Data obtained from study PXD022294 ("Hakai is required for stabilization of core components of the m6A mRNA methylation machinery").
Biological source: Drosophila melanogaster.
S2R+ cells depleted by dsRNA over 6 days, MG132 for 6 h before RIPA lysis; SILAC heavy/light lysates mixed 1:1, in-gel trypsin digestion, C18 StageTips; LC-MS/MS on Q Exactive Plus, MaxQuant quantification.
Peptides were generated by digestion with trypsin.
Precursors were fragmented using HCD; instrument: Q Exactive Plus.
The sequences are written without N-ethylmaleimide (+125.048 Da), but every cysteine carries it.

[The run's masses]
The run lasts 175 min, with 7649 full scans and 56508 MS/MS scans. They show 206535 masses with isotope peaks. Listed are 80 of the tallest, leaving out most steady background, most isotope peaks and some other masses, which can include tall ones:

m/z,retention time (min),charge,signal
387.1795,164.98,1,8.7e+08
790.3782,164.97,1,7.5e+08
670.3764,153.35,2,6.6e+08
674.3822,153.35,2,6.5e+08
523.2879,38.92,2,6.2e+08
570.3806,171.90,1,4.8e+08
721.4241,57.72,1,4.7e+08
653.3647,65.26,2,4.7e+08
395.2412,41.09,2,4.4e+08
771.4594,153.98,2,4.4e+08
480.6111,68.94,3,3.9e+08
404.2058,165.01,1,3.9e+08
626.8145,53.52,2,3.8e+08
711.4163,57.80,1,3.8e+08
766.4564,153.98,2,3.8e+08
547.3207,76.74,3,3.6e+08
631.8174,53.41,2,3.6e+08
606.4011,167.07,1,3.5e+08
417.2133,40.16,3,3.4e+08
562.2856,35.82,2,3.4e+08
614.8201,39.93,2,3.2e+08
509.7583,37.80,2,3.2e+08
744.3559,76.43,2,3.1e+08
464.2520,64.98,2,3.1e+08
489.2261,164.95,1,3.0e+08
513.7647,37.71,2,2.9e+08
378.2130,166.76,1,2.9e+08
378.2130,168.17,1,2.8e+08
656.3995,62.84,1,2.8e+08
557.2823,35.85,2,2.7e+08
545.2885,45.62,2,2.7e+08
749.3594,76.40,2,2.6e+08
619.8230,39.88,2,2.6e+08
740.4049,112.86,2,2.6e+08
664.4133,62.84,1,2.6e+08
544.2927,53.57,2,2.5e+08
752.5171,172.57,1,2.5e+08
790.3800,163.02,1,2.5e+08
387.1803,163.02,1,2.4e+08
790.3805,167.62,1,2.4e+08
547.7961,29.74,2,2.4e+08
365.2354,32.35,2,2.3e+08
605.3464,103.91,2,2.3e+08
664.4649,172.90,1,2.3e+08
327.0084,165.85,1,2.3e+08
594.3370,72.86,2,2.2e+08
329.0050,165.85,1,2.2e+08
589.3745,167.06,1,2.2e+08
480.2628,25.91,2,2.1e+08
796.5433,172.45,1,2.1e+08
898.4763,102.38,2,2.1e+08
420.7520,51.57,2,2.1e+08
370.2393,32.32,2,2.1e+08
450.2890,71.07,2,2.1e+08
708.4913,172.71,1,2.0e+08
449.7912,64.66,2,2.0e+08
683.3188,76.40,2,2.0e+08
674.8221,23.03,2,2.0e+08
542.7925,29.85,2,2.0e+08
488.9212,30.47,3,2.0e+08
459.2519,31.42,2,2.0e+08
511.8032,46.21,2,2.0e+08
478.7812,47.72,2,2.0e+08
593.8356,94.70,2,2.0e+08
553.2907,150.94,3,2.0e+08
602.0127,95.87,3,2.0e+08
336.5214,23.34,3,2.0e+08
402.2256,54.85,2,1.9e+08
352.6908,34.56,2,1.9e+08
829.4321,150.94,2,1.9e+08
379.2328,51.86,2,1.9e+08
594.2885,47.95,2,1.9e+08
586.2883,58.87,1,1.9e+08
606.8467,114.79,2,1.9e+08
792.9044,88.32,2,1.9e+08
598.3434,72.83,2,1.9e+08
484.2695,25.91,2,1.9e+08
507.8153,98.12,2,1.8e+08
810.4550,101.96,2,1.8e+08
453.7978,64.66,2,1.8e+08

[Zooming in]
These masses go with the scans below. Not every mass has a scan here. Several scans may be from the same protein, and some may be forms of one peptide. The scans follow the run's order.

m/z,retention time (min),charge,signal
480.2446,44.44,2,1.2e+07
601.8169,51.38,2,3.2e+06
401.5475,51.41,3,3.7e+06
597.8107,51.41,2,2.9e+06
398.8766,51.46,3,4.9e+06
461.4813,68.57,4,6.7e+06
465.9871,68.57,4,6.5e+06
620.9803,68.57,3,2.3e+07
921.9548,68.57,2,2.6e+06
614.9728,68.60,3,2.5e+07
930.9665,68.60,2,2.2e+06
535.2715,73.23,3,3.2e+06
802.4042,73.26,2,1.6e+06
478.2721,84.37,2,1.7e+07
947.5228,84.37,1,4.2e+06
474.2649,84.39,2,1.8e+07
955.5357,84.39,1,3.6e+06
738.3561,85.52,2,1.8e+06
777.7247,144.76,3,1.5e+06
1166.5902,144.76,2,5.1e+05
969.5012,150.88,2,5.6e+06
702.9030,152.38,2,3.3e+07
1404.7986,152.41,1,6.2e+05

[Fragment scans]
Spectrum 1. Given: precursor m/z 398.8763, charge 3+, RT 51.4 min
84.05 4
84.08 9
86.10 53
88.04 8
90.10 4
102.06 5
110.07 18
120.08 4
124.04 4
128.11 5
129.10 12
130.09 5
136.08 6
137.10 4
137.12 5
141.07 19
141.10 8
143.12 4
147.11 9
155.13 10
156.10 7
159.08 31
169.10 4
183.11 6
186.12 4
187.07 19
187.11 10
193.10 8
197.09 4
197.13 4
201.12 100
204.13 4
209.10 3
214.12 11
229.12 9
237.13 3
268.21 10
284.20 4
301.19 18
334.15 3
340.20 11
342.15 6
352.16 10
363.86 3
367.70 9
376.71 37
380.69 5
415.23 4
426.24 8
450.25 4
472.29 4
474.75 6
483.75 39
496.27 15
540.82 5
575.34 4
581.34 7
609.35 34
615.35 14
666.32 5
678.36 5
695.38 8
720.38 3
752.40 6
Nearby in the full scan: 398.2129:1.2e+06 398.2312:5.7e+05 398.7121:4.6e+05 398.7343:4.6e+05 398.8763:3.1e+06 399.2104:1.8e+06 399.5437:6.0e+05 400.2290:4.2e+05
Potential peptides:
  DIDVHSINPGK (confidence 99%)
Protein: Phosphotransferase (Hex-A, Q9W330)
Fragment assignments: K-17 immonium = 84.08 | L/I immonium = 86.10 | a1 = 88.04 | H immonium = 110.07 | y1-18 = 129.10 | y1-17 = 130.09 | y1 = 147.11 | y2-18 = 186.12 | y2-17 = 187.11 | a2 = 201.12 | y2 = 204.13 | b2 = 229.12 | VH internal = 237.13 | y3 = 301.19 | DVH internal = 352.16 | y7-18^2 = 367.70 | y7^2 = 376.71 | y4 = 415.23 | y8^2 = 426.24 | y9-18^2 = 474.75 | y9^2 = 483.75 | y6 = 615.35 | y7 = 752.40

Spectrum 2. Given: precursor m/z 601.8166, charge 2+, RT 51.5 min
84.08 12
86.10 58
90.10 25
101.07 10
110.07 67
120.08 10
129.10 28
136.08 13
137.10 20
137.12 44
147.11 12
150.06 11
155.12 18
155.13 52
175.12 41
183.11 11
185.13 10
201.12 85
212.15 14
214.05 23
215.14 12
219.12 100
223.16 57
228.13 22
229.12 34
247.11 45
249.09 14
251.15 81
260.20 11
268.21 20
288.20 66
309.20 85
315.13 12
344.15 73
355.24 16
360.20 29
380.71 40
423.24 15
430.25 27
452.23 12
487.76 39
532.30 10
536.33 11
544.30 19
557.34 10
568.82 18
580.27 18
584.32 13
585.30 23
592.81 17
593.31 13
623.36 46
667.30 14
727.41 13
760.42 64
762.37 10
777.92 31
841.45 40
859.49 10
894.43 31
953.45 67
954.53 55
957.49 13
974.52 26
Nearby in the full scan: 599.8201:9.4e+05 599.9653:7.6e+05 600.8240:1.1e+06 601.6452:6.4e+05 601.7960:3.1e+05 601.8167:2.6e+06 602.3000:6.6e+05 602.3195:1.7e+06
Relative to scan 1, this peptide measures about 8.01 Da heavier. The peaks in common include scan 1's b2. Moved by the same mass: that scan's y1 to 155.13, y2 to 212.15, y3 to 309.20, y4 to 423.24, y6 to 623.36.
Potential peptides:
  DIDVHSINPGK(+8) (confidence 99%)
Protein: Phosphotransferase (Hex-A, Q9W330)
Fragment assignments: L/I immonium = 86.10 | H immonium = 110.07 | y1-18 = 137.12 | y1 = 155.13 | a2 = 201.12 | y2 = 212.15 | IN internal = 228.13 | b2 = 229.12 | y3 = 309.20 | b3 = 344.15 | y7^2 = 380.71 | y4 = 423.24 | y8^2 = 430.25 | HSIN internal = 452.23 | y9^2 = 487.76 | y5 = 536.33 | y10^2 = 544.30 | b5 = 580.27 | p-18^2 = 592.81 | p-17^2 = 593.31 | y6 = 623.36 | b6 = 667.30 | y7 = 760.42 | b7-18 = 762.37 | y8 = 859.49 | b8 = 894.43 | y9-17 = 957.49 | y9 = 974.52

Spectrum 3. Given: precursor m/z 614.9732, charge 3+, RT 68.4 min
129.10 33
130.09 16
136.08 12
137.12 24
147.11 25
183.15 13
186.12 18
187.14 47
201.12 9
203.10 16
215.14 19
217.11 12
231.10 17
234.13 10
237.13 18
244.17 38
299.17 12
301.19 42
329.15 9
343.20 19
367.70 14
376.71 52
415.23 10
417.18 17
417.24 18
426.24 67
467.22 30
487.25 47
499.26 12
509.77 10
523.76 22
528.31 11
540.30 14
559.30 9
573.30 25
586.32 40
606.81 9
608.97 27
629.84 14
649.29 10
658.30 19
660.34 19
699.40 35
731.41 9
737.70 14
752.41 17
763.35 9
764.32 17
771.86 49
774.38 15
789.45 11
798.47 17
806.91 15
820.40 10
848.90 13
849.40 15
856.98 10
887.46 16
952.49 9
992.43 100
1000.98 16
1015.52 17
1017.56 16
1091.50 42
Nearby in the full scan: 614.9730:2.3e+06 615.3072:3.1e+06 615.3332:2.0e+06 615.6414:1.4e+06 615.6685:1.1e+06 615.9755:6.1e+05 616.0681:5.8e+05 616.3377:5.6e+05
Against scan 1, this peptide measures about 648.29 Da heavier. The peaks in common include that scan's y1, y3, y4, y7, y7^2 and y8^2.
Potential peptides:
  TEFDRDIDVHSINPGK (confidence 99%)
Protein: Phosphotransferase (Hex-A, Q9W330)
Fragment assignments: y1-18 = 129.10 | y1-17 = 130.09 | y1 = 147.11 | y2-18 = 186.12 | SI internal = 201.12 | a2 = 203.10 | b2 = 231.10 | VH internal = 237.13 | y6-18^2 = 299.17 | y3 = 301.19 | y7-18^2 = 367.70 | y7^2 = 376.71 | y4 = 415.23 | y8-18^2 = 417.24 | y8^2 = 426.24 | y5 = 528.31 | y10^2 = 540.30 | p-18^3 = 608.97 | b5 = 649.29 | b11^2 = 658.30 | y7 = 752.41 | b13-17^2 = 763.35 | b6 = 764.32 | b13^2 = 771.86 | y14^2 = 806.91 | b14^2 = 820.40 | b15^2 = 848.90 | b15^2 isotope = 849.40 | b8 = 992.43 | b9 = 1091.50

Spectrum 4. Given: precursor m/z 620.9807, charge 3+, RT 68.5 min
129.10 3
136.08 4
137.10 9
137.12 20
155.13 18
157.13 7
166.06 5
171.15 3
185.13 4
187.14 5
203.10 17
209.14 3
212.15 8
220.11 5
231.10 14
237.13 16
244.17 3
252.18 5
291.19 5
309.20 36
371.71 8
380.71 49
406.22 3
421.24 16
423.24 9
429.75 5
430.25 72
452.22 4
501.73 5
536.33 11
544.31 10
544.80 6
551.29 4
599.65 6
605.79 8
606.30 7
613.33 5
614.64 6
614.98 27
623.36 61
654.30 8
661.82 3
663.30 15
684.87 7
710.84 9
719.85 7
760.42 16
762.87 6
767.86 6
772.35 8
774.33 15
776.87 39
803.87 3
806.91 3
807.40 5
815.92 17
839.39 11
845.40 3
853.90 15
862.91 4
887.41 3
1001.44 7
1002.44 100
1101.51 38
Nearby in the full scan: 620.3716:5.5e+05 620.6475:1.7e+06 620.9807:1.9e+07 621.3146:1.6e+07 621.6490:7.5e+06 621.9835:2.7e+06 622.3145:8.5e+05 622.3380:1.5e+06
Against scan 2, this peptide measures about 658.30 Da heavier. The peaks in common include that scan's y2, y3, y4, y5, y6, y7, y7^2 and y8^2. Moved by the same mass: that scan's b2 to 887.41 (b7 here), b3 to 1002.44 (b8 here).
Potential peptides:
  TEFDR(+10)DIDVHSINPGK(+8) (confidence 99%)
Protein: Phosphotransferase (Hex-A, Q9W330)
Fragment assignments: y1-18 = 137.12 | y1 = 155.13 | a2 = 203.10 | VH-28 internal = 209.14 | y2 = 212.15 | b2 = 231.10 | VH internal = 237.13 | y3-18 = 291.19 | y3 = 309.20 | y7-18^2 = 371.71 | y7^2 = 380.71 | y4-17 = 406.22 | y8-18^2 = 421.24 | y4 = 423.24 | y8^2 = 430.25 | HSIN internal = 452.22 | b8^2 = 501.73 | y5 = 536.33 | p-18^3 = 614.98 | y6 = 623.36 | b11-18^2 = 654.30 | b11^2 = 663.30 | y12^2 = 684.87 | b12-18^2 = 710.84 | b12^2 = 719.85 | y7 = 760.42 | b13-18^2 = 767.86 | b6 = 774.33 | b13^2 = 776.87 | y14-18^2 = 806.91 | y14-17^2 = 807.40 | y14^2 = 815.92 | b15-17^2 = 845.40 | b15^2 = 853.90 | b7 = 887.41 | b8 = 1002.44 | b9 = 1101.51

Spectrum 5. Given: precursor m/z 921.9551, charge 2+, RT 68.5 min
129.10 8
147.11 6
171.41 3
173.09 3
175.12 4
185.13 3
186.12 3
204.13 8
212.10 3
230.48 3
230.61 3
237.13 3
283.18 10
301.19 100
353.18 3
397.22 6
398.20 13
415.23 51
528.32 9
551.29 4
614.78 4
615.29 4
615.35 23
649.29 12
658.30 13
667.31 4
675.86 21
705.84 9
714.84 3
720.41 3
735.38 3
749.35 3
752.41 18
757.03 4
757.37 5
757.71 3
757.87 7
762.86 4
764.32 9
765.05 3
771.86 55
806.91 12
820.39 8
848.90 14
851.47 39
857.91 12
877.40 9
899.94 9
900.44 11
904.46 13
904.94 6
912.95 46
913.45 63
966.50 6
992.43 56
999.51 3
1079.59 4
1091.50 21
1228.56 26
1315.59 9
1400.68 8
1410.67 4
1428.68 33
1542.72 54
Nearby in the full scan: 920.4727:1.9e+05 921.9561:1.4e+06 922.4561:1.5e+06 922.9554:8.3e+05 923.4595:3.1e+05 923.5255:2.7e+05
The same neutral mass as scan 3, in a different charge state and at about the same time. Shared peaks include scan 3's b14^2, b15^2, y1, y3, y4, y5, y7 and y14^2.
Potential peptides:
  TEFDRDIDVHSINPGK (confidence 99%)
Protein: Phosphotransferase (Hex-A, Q9W330)
Fragment assignments: y1-18 = 129.10 | y1 = 147.11 | y2-18 = 186.12 | y2 = 204.13 | NP internal = 212.10 | VH internal = 237.13 | y3-18 = 283.18 | y3 = 301.19 | y4-18 = 397.22 | y4-17 = 398.20 | y4 = 415.23 | y5 = 528.32 | b10^2 = 614.78 | b10^2 isotope = 615.29 | y6 = 615.35 | b5 = 649.29 | b11^2 = 658.30 | y12^2 = 675.86 | b12-18^2 = 705.84 | b12^2 = 714.84 | y7-17 = 735.38 | y7 = 752.41 | b13-18^2 = 762.86 | b6 = 764.32 | b13^2 = 771.86 | y14^2 = 806.91 | b14^2 = 820.39 | b15^2 = 848.90 | y8 = 851.47 | b7 = 877.40 | p-18^2 = 912.95 | p-17^2 = 913.45 | y9 = 966.50 | b8 = 992.43 | y10 = 1079.59 | b9 = 1091.50 | b10 = 1228.56 | b11 = 1315.59 | a12 = 1400.68 | b12-18 = 1410.67 | b12 = 1428.68 | b13 = 1542.72

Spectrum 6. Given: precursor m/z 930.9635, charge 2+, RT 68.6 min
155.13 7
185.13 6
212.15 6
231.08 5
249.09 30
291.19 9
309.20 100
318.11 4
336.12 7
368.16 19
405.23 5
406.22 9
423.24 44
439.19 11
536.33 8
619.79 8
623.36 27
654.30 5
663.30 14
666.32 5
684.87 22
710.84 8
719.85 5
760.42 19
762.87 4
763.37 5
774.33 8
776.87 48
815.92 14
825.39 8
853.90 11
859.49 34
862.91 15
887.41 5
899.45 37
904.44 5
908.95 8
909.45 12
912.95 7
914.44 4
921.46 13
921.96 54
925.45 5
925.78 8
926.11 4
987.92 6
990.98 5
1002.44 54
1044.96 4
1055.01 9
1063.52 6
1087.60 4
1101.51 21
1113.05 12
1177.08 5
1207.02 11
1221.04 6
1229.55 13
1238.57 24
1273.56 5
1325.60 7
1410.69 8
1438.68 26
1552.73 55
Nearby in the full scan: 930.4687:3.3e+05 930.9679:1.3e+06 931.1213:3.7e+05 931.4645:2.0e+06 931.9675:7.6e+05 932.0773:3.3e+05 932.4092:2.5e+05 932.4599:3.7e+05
The same neutral mass as scan 4, at another charge and at about the same time. The peaks in common include that scan's y2, y3, y4, y5, y6, y7, y12^2 and y14^2.
Potential peptides:
  TEFDR(+10)DIDVHSINPGK(+8) (confidence 99%)
Protein: Phosphotransferase (Hex-A, Q9W330)
Fragment assignments: y1 = 155.13 | y2 = 212.15 | y3-18 = 291.19 | y3 = 309.20 | y4-18 = 405.23 | y4-17 = 406.22 | y4 = 423.24 | DVHS internal = 439.19 | y5 = 536.33 | b10^2 = 619.79 | y6 = 623.36 | b11-18^2 = 654.30 | b11^2 = 663.30 | y12^2 = 684.87 | b12-18^2 = 710.84 | b12^2 = 719.85 | y7 = 760.42 | b6 = 774.33 | b13^2 = 776.87 | y14^2 = 815.92 | b14^2 = 825.39 | b15^2 = 853.90 | y8 = 859.49 | b7 = 887.41 | p-18^2 = 921.96 | b8 = 1002.44 | y10 = 1087.60 | b9 = 1101.51 | b10 = 1238.57 | b11 = 1325.60 | a12 = 1410.69 | b12 = 1438.68 | b13 = 1552.73

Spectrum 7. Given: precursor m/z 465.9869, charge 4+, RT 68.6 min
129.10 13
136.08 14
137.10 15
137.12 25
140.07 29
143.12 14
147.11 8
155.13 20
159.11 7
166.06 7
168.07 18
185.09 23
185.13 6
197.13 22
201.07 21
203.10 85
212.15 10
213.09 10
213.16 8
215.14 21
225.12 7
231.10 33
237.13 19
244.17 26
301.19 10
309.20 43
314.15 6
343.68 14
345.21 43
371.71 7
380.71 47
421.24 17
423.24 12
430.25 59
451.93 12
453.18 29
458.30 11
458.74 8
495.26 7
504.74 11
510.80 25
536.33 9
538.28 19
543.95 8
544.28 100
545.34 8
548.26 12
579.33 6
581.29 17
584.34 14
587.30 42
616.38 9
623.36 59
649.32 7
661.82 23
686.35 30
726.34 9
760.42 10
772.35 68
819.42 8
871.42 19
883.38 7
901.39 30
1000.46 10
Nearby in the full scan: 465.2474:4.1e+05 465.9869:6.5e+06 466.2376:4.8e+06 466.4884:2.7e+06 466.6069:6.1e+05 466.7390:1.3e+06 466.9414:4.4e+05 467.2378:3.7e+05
Same neutral mass as scan 4, at another charge and at about the same time. Recurring here: that scan's y2, y3, y4, y5, y6, y7, y7^2 and y8^2.
Potential peptides:
  TEFDR(+10)DIDVHSINPGK(+8) (confidence 99%)
Protein: Phosphotransferase (Hex-A, Q9W330)
Fragment assignments: y1-18 = 137.12 | y1 = 155.13 | a2 = 203.10 | y2 = 212.15 | b2-18 = 213.09 | b2 = 231.10 | VH internal = 237.13 | y3 = 309.20 | y7-18^2 = 371.71 | y7^2 = 380.71 | y8-18^2 = 421.24 | y4 = 423.24 | y8^2 = 430.25 | y13^3 = 495.26 | y5 = 536.33 | y14^3 = 544.28 | y15^3 = 587.30 | y6 = 623.36 | y7 = 760.42

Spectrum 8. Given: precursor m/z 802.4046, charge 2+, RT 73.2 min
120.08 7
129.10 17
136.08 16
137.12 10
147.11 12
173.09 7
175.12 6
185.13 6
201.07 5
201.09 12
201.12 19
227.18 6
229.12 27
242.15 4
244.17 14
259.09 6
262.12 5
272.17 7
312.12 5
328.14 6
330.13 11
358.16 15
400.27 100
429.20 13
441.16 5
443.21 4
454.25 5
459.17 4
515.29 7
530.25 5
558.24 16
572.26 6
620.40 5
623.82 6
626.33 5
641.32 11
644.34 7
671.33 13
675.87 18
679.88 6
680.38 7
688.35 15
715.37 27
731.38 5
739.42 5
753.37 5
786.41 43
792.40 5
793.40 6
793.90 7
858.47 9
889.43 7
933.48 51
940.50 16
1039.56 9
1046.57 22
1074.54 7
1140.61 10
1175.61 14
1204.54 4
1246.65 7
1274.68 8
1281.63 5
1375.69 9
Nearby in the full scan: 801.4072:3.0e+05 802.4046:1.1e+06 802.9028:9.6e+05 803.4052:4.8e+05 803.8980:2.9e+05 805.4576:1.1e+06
Potential peptides:
  VEEAELFAAEDPRK (confidence 99%)
Protein: Phosphotransferase (Hex-A, Q9W330)
Fragment assignments: F immonium = 120.08 | y1-18 = 129.10 | y1 = 147.11 | EA-28 internal = 173.09 | EA internal = 201.09 | a2 = 201.12 | b2 = 229.12 | EE internal = 259.09 | EEA-18 internal = 312.12 | EEA internal = 330.13 | b3 = 358.16 | y3 = 400.27 | b4 = 429.20 | EAEL internal = 443.21 | EEAE internal = 459.17 | y4 = 515.29 | a5 = 530.25 | b5 = 558.24 | y11^2 = 623.82 | y5 = 644.34 | b6 = 671.33 | y12^2 = 688.35 | y6 = 715.37 | y7 = 786.41 | p-18^2 = 793.40 | p-18^2 isotope = 793.90 | b8 = 889.43 | y8 = 933.48 | y9 = 1046.57 | y10 = 1175.61 | b11 = 1204.54 | y11 = 1246.65 | y12 = 1375.69

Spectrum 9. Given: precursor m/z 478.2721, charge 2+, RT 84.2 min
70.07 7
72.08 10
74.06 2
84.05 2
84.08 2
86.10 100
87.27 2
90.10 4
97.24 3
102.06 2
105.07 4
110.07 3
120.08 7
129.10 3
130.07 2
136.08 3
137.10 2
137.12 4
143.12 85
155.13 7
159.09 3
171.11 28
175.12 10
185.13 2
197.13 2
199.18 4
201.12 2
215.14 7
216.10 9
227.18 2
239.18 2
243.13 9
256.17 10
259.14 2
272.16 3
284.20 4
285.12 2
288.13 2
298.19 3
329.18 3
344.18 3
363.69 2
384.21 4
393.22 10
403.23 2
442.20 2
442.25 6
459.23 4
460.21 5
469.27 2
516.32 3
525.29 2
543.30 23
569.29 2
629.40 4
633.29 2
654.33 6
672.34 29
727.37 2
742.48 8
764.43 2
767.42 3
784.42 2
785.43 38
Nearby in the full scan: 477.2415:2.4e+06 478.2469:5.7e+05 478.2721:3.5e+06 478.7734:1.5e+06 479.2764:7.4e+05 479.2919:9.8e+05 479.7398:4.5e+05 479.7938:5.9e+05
Potential peptides:
  GLLETWTK(+8) (confidence 99%)
Protein: Phosphotransferase (Hex-A, Q9W330)
Fragment assignments: T immonium = 74.06 | E-18 immonium = 84.05 | L/I immonium = 86.10 | E immonium = 102.06 | y1-18 = 137.12 | a2 = 143.12 | y1 = 155.13 | W immonium = 159.09 | b2 = 171.11 | LL-28 internal = 199.18 | LE-28 internal = 215.14 | LL internal = 227.18 | LE internal = 243.13 | y2 = 256.17 | b3 = 284.20 | TW internal = 288.13 | LET internal = 344.18 | y6-18^2 = 384.21 | y6^2 = 393.22 | y3 = 442.25 | p-18^2 = 469.27 | y4-18 = 525.29 | y4 = 543.30 | y5-18 = 654.33 | y5 = 672.34 | y6-18 = 767.42 | y6 = 785.43

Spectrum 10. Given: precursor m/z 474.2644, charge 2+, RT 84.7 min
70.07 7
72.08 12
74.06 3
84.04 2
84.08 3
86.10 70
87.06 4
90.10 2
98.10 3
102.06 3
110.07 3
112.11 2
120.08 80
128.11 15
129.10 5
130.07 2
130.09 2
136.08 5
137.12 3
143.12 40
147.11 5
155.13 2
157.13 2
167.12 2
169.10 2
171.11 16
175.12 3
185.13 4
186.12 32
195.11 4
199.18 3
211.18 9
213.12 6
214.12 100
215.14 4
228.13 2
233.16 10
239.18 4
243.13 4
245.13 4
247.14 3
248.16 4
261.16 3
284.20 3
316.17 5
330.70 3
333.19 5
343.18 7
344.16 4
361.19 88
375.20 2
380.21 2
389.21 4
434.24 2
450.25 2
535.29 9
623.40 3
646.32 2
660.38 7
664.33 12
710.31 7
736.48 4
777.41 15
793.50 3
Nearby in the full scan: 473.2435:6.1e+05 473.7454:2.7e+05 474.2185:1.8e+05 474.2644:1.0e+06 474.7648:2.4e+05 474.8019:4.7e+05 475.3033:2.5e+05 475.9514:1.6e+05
Relative to scan 9, this peptide measures about 8.02 Da lighter. Recurring here: scan 9's b2 and b3. Shifted by that mass: that scan's y1 to 147.11, y2 to 248.16, y3 to 434.24, y4 to 535.29, y5 to 664.33.
Potential peptides:
  GLLETWTK (confidence 99%)
Protein: Phosphotransferase (Hex-A, Q9W330)
Fragment assignments: T immonium = 74.06 | E-18 immonium = 84.04 | K-17 immonium = 84.08 | L/I immonium = 86.10 | E immonium = 102.06 | y1-18 = 129.10 | y1-17 = 130.09 | a2 = 143.12 | y1 = 147.11 | b2 = 171.11 | y2 = 248.16 | b3 = 284.20 | y6-18^2 = 380.21 | y6^2 = 389.21 | y3 = 434.24 | y4 = 535.29 | y5-18 = 646.32 | y5 = 664.33 | y6 = 777.41

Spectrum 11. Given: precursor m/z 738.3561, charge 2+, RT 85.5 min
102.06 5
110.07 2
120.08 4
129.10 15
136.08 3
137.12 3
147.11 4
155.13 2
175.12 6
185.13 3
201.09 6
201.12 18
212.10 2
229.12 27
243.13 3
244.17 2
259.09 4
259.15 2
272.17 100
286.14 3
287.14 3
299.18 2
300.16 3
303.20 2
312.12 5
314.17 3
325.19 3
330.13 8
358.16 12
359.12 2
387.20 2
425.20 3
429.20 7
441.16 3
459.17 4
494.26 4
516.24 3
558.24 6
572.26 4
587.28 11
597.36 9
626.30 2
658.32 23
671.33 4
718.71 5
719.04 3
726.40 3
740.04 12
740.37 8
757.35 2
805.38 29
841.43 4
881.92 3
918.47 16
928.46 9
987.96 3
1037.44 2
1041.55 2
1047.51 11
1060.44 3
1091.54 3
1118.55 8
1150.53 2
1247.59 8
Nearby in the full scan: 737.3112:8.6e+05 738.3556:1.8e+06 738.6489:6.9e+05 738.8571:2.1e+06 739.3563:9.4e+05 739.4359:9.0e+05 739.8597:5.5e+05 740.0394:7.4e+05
Compared with scan 8, this peptide measures about 128.10 Da lighter. Recurring here: that scan's b2, b3, b4, b5 and b6. Moved by the same mass: scan 8's y3 to 272.17 (y2 here), y4 to 387.20 (y3 here), y5 to 516.24 (y4 here), y6 to 587.28 (y5 here), y7 to 658.32 (y6 here).
Potential peptides:
  VEEAELFAAEDPR (confidence 99%)
Protein: Phosphotransferase (Hex-A, Q9W330)
Fragment assignments: E immonium = 102.06 | F immonium = 120.08 | y1 = 175.12 | EA internal = 201.09 | a2 = 201.12 | b2 = 229.12 | EL internal = 243.13 | EE internal = 259.09 | y2 = 272.17 | EEA-18 internal = 312.12 | AEL internal = 314.17 | EEA internal = 330.13 | b3 = 358.16 | y3 = 387.20 | b4 = 429.20 | EEAE internal = 459.17 | y4 = 516.24 | b5 = 558.24 | y5 = 587.28 | y6 = 658.32 | b6 = 671.33 | y7 = 805.38 | y8 = 918.47 | y9 = 1047.51 | y10 = 1118.55 | y11 = 1247.59

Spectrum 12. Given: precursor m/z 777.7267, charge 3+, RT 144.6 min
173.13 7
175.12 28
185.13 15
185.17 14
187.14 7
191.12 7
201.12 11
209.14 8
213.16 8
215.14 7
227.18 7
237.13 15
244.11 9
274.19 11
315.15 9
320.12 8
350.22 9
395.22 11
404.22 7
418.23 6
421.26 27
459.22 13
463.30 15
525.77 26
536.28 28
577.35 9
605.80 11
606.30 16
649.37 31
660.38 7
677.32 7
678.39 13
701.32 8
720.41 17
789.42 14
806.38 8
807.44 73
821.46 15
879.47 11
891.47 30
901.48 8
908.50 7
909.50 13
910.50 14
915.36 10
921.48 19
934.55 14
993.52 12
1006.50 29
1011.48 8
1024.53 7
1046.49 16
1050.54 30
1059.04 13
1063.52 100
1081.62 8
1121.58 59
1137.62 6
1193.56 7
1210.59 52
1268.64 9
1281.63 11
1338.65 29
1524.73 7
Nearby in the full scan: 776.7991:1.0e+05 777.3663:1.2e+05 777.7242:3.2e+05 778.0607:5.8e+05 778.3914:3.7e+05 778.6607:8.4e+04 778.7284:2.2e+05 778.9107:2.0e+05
Potential peptides:
  HVLINTEWGAFGDNGALDFVR (confidence 99%)
Protein: Phosphotransferase (Hex-A, Q9W330)
Fragment assignments: y1 = 175.12 | AL internal = 185.13 | VL-28 internal = 185.17 | a2 = 209.14 | VL internal = 213.16 | LI internal = 227.18 | b2 = 237.13 | WG internal = 244.11 | y2 = 274.19 | WGA internal = 315.15 | FGD internal = 320.12 | b3 = 350.22 | b7-18^2 = 395.22 | b7^2 = 404.22 | y3 = 421.26 | b4 = 463.30 | b9^2 = 525.77 | y4 = 536.28 | b5 = 577.35 | y11^2 = 605.80 | y5 = 649.37 | b6-18 = 660.38 | b6 = 678.39 | y6 = 720.41 | b7-18 = 789.42 | b15^2 = 806.38 | b7 = 807.44 | y8 = 891.47 | b8 = 993.52 | y9 = 1006.50 | y10-17 = 1046.49 | b9 = 1050.54 | y10 = 1063.52 | b10 = 1121.58 | y11-17 = 1193.56 | y11 = 1210.59 | b11 = 1268.64 | y12 = 1281.63 | y13 = 1338.65 | y14 = 1524.73

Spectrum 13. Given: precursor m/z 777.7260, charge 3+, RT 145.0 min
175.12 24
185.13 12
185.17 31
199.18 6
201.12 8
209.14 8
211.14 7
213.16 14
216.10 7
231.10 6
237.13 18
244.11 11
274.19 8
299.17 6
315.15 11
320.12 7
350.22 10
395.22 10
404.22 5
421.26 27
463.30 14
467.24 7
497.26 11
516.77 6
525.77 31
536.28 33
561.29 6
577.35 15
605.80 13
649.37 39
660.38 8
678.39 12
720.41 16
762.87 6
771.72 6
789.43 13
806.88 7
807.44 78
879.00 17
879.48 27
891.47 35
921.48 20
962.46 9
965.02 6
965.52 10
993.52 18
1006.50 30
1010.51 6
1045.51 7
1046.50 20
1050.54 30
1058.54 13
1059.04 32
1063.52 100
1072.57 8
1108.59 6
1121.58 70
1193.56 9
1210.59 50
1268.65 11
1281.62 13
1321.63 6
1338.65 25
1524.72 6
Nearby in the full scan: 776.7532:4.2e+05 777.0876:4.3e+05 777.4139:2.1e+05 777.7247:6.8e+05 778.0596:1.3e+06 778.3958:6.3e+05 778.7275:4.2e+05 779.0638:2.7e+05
Same precursor as scan 12 and at about the same time. Recurring here: scan 12's y8, y9, y10, y11, y11^2, y12, y13 and y14.
Potential peptides:
  HVLINTEWGAFGDNGALDFVR (confidence 99%)
Protein: Phosphotransferase (Hex-A, Q9W330)
Fragment assignments: y1 = 175.12 | AL internal = 185.13 | VL-28 internal = 185.17 | a2 = 209.14 | VL internal = 213.16 | NT internal = 216.10 | TE internal = 231.10 | b2 = 237.13 | WG internal = 244.11 | y2 = 274.19 | WGA internal = 315.15 | FGD internal = 320.12 | b3 = 350.22 | b7-18^2 = 395.22 | b7^2 = 404.22 | y3 = 421.26 | b4 = 463.30 | b8^2 = 497.26 | b9-18^2 = 516.77 | b9^2 = 525.77 | y4 = 536.28 | b10^2 = 561.29 | b5 = 577.35 | y11^2 = 605.80 | y5 = 649.37 | b6-18 = 660.38 | b6 = 678.39 | y6 = 720.41 | y14^2 = 762.87 | p-18^3 = 771.72 | b7-18 = 789.43 | b7 = 807.44 | y8 = 891.47 | a8 = 965.52 | b8 = 993.52 | y9 = 1006.50 | y10-18 = 1045.51 | y10-17 = 1046.50 | b9 = 1050.54 | y10 = 1063.52 | b10 = 1121.58 | y11-17 = 1193.56 | y11 = 1210.59 | b11 = 1268.65 | y12 = 1281.62 | y13-17 = 1321.63 | y13 = 1338.65 | y14 = 1524.72

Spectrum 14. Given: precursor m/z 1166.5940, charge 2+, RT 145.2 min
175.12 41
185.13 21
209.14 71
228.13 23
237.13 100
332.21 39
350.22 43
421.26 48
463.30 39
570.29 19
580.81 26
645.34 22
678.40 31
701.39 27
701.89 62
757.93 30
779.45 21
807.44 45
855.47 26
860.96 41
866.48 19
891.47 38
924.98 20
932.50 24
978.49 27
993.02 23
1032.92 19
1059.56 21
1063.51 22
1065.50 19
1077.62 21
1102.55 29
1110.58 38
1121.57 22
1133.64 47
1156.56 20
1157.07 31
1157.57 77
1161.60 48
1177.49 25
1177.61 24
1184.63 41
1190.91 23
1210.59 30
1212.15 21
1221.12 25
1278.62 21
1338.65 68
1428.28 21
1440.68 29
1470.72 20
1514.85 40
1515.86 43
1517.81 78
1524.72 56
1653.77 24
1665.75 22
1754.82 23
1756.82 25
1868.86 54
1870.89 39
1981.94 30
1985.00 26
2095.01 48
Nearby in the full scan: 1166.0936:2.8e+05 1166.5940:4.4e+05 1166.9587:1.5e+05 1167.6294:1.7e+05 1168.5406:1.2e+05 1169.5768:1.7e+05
Potential peptides:
  HVLINTEWGAFGDNGALDFVR via the M+1 peak (confidence 90%)
Protein: Phosphotransferase (Hex-A, Q9W330)
Fragment assignments: y1 = 175.12 | AL internal = 185.13 | a2 = 209.14 | IN internal = 228.13 | b2 = 237.13 | b3-18 = 332.21 | b3 = 350.22 | y3 = 421.26 | b4 = 463.30 | b6 = 678.40 | a7 = 779.45 | b7 = 807.44 | y8 = 891.47 | y10 = 1063.51 | b10 = 1121.57 | p-18^2 = 1157.07 | p-17^2 = 1157.57 | y11 = 1210.59 | y13 = 1338.65 | b13 = 1440.68 | y14 = 1524.72 | y15 = 1653.77 | y16 = 1754.82 | y17 = 1868.86 | y18 = 1981.94 | y19 = 2095.01

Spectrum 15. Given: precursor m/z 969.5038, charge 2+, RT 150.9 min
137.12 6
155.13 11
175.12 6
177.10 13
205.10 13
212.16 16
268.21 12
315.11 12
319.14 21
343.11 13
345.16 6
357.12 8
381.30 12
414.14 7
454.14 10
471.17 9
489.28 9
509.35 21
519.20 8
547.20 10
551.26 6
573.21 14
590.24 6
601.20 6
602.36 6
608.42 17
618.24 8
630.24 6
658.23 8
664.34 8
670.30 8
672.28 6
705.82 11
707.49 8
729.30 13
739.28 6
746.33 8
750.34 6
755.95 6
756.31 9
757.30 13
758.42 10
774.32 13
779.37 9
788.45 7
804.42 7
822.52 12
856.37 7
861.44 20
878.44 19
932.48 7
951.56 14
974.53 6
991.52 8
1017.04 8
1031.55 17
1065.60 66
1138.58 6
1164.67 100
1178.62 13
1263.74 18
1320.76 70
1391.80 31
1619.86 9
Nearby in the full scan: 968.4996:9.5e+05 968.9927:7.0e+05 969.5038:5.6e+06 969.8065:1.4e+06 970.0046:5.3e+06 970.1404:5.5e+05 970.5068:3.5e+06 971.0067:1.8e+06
Potential peptides:
  GFNCAGVVNEDVVQLLK(+8) (confidence 99%)
Protein: Phosphotransferase (Hex-A, Q9W330)
Fragment assignments: y1-18 = 137.12 | y1 = 155.13 | a2 = 177.10 | b2 = 205.10 | y2 = 268.21 | NC-28 internal = 315.11 | b3 = 319.14 | NC internal = 343.11 | CAG internal = 357.12 | y3 = 381.30 | NCA internal = 414.14 | NCAG internal = 471.17 | y4 = 509.35 | a4 = 519.20 | b4 = 547.20 | a5 = 590.24 | b5-17 = 601.20 | y5 = 608.42 | b5 = 618.24 | b6-17 = 658.23 | y6 = 707.49 | a7 = 746.33 | b7-18 = 756.31 | b7-17 = 757.30 | b7 = 774.32 | y7 = 822.52 | b8-17 = 856.37 | y16-17^2 = 932.48 | y8 = 951.56 | y9 = 1065.60 | y10 = 1164.67 | y11 = 1263.74 | y12 = 1320.76 | y13 = 1391.80 | y14 = 1619.86

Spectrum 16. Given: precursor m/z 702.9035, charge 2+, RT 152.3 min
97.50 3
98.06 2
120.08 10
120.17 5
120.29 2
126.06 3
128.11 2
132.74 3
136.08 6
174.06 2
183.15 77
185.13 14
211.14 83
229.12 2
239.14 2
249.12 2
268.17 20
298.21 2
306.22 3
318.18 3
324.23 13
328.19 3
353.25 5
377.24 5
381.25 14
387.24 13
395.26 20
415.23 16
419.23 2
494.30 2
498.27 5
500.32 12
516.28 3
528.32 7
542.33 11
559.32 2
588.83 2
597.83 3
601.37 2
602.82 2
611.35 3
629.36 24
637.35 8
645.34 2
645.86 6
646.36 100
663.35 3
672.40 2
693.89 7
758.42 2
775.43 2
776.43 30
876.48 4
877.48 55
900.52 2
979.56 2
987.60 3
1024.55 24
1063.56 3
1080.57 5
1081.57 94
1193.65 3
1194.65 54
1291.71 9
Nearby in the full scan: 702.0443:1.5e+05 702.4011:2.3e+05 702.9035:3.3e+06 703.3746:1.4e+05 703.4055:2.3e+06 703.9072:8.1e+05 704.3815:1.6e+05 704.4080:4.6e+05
Potential peptides:
  LPLGFTFSFPLR(+10) (confidence 99%)
Protein: Phosphotransferase (Hex-A, Q9W330)
Fragment assignments: F immonium = 120.08 | a2 = 183.15 | y1 = 185.13 | b2 = 211.14 | FT internal = 249.12 | PLG internal = 268.17 | y2 = 298.21 | b3-18 = 306.22 | LGF internal = 318.18 | b3 = 324.23 | a4 = 353.25 | b4 = 381.25 | y3 = 395.26 | PLGF internal = 415.23 | LGFT internal = 419.23 | a5 = 500.32 | PLGFT internal = 516.28 | b5 = 528.32 | y4 = 542.33 | y10-18^2 = 588.83 | y10^2 = 597.83 | a6 = 601.37 | b6-18 = 611.35 | b6 = 629.36 | y11-18^2 = 637.35 | y11^2 = 646.36 | PLGFTF internal = 663.35 | p-18^2 = 693.89 | b7-18 = 758.42 | b7 = 776.43 | y7 = 877.48 | y8 = 1024.55 | y9-18 = 1063.56 | y9 = 1081.57 | y10 = 1194.65 | y11 = 1291.71

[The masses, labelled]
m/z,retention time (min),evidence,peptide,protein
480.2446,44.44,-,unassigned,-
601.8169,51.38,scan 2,DIDVHSINPGK(+8),Hex-A
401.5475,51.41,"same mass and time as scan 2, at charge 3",DIDVHSINPGK(+8),Hex-A
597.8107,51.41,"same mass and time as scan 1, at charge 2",DIDVHSINPGK,Hex-A
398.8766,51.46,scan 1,DIDVHSINPGK,Hex-A
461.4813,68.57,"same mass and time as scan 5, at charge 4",TEFDRDIDVHSINPGK,Hex-A
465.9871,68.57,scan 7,TEFDR(+10)DIDVHSINPGK(+8),Hex-A
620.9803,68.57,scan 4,TEFDR(+10)DIDVHSINPGK(+8),Hex-A
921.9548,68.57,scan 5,TEFDRDIDVHSINPGK,Hex-A
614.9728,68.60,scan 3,TEFDRDIDVHSINPGK,Hex-A
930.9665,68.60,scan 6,TEFDR(+10)DIDVHSINPGK(+8),Hex-A
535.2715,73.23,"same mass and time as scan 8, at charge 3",VEEAELFAAEDPRK,Hex-A
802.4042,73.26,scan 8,VEEAELFAAEDPRK,Hex-A
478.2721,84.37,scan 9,GLLETWTK(+8),Hex-A
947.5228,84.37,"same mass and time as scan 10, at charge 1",GLLETWTK,Hex-A
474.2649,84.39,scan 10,GLLETWTK,Hex-A
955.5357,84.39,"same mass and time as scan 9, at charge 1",GLLETWTK(+8),Hex-A
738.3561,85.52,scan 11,VEEAELFAAEDPR,Hex-A
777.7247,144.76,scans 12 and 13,HVLINTEWGAFGDNGALDFVR,Hex-A
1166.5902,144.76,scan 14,HVLINTEWGAFGDNGALDFVR via the M+1 peak,Hex-A
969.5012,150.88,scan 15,GFNCAGVVNEDVVQLLK(+8),Hex-A
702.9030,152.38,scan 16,LPLGFTFSFPLR(+10),Hex-A
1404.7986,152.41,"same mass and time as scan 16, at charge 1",LPLGFTFSFPLR(+10),Hex-A

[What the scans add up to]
- Scans 1, 2, 3, 4, 5, 6, 7, 8, 9, 10, 11, 12, 13, 14, 15 and 16: 8 peptides of Phosphotransferase (Hex-A, Q9W330). These scans cover residues 219-230, 237-261, 313-326 and 328-364 of its 541 residues.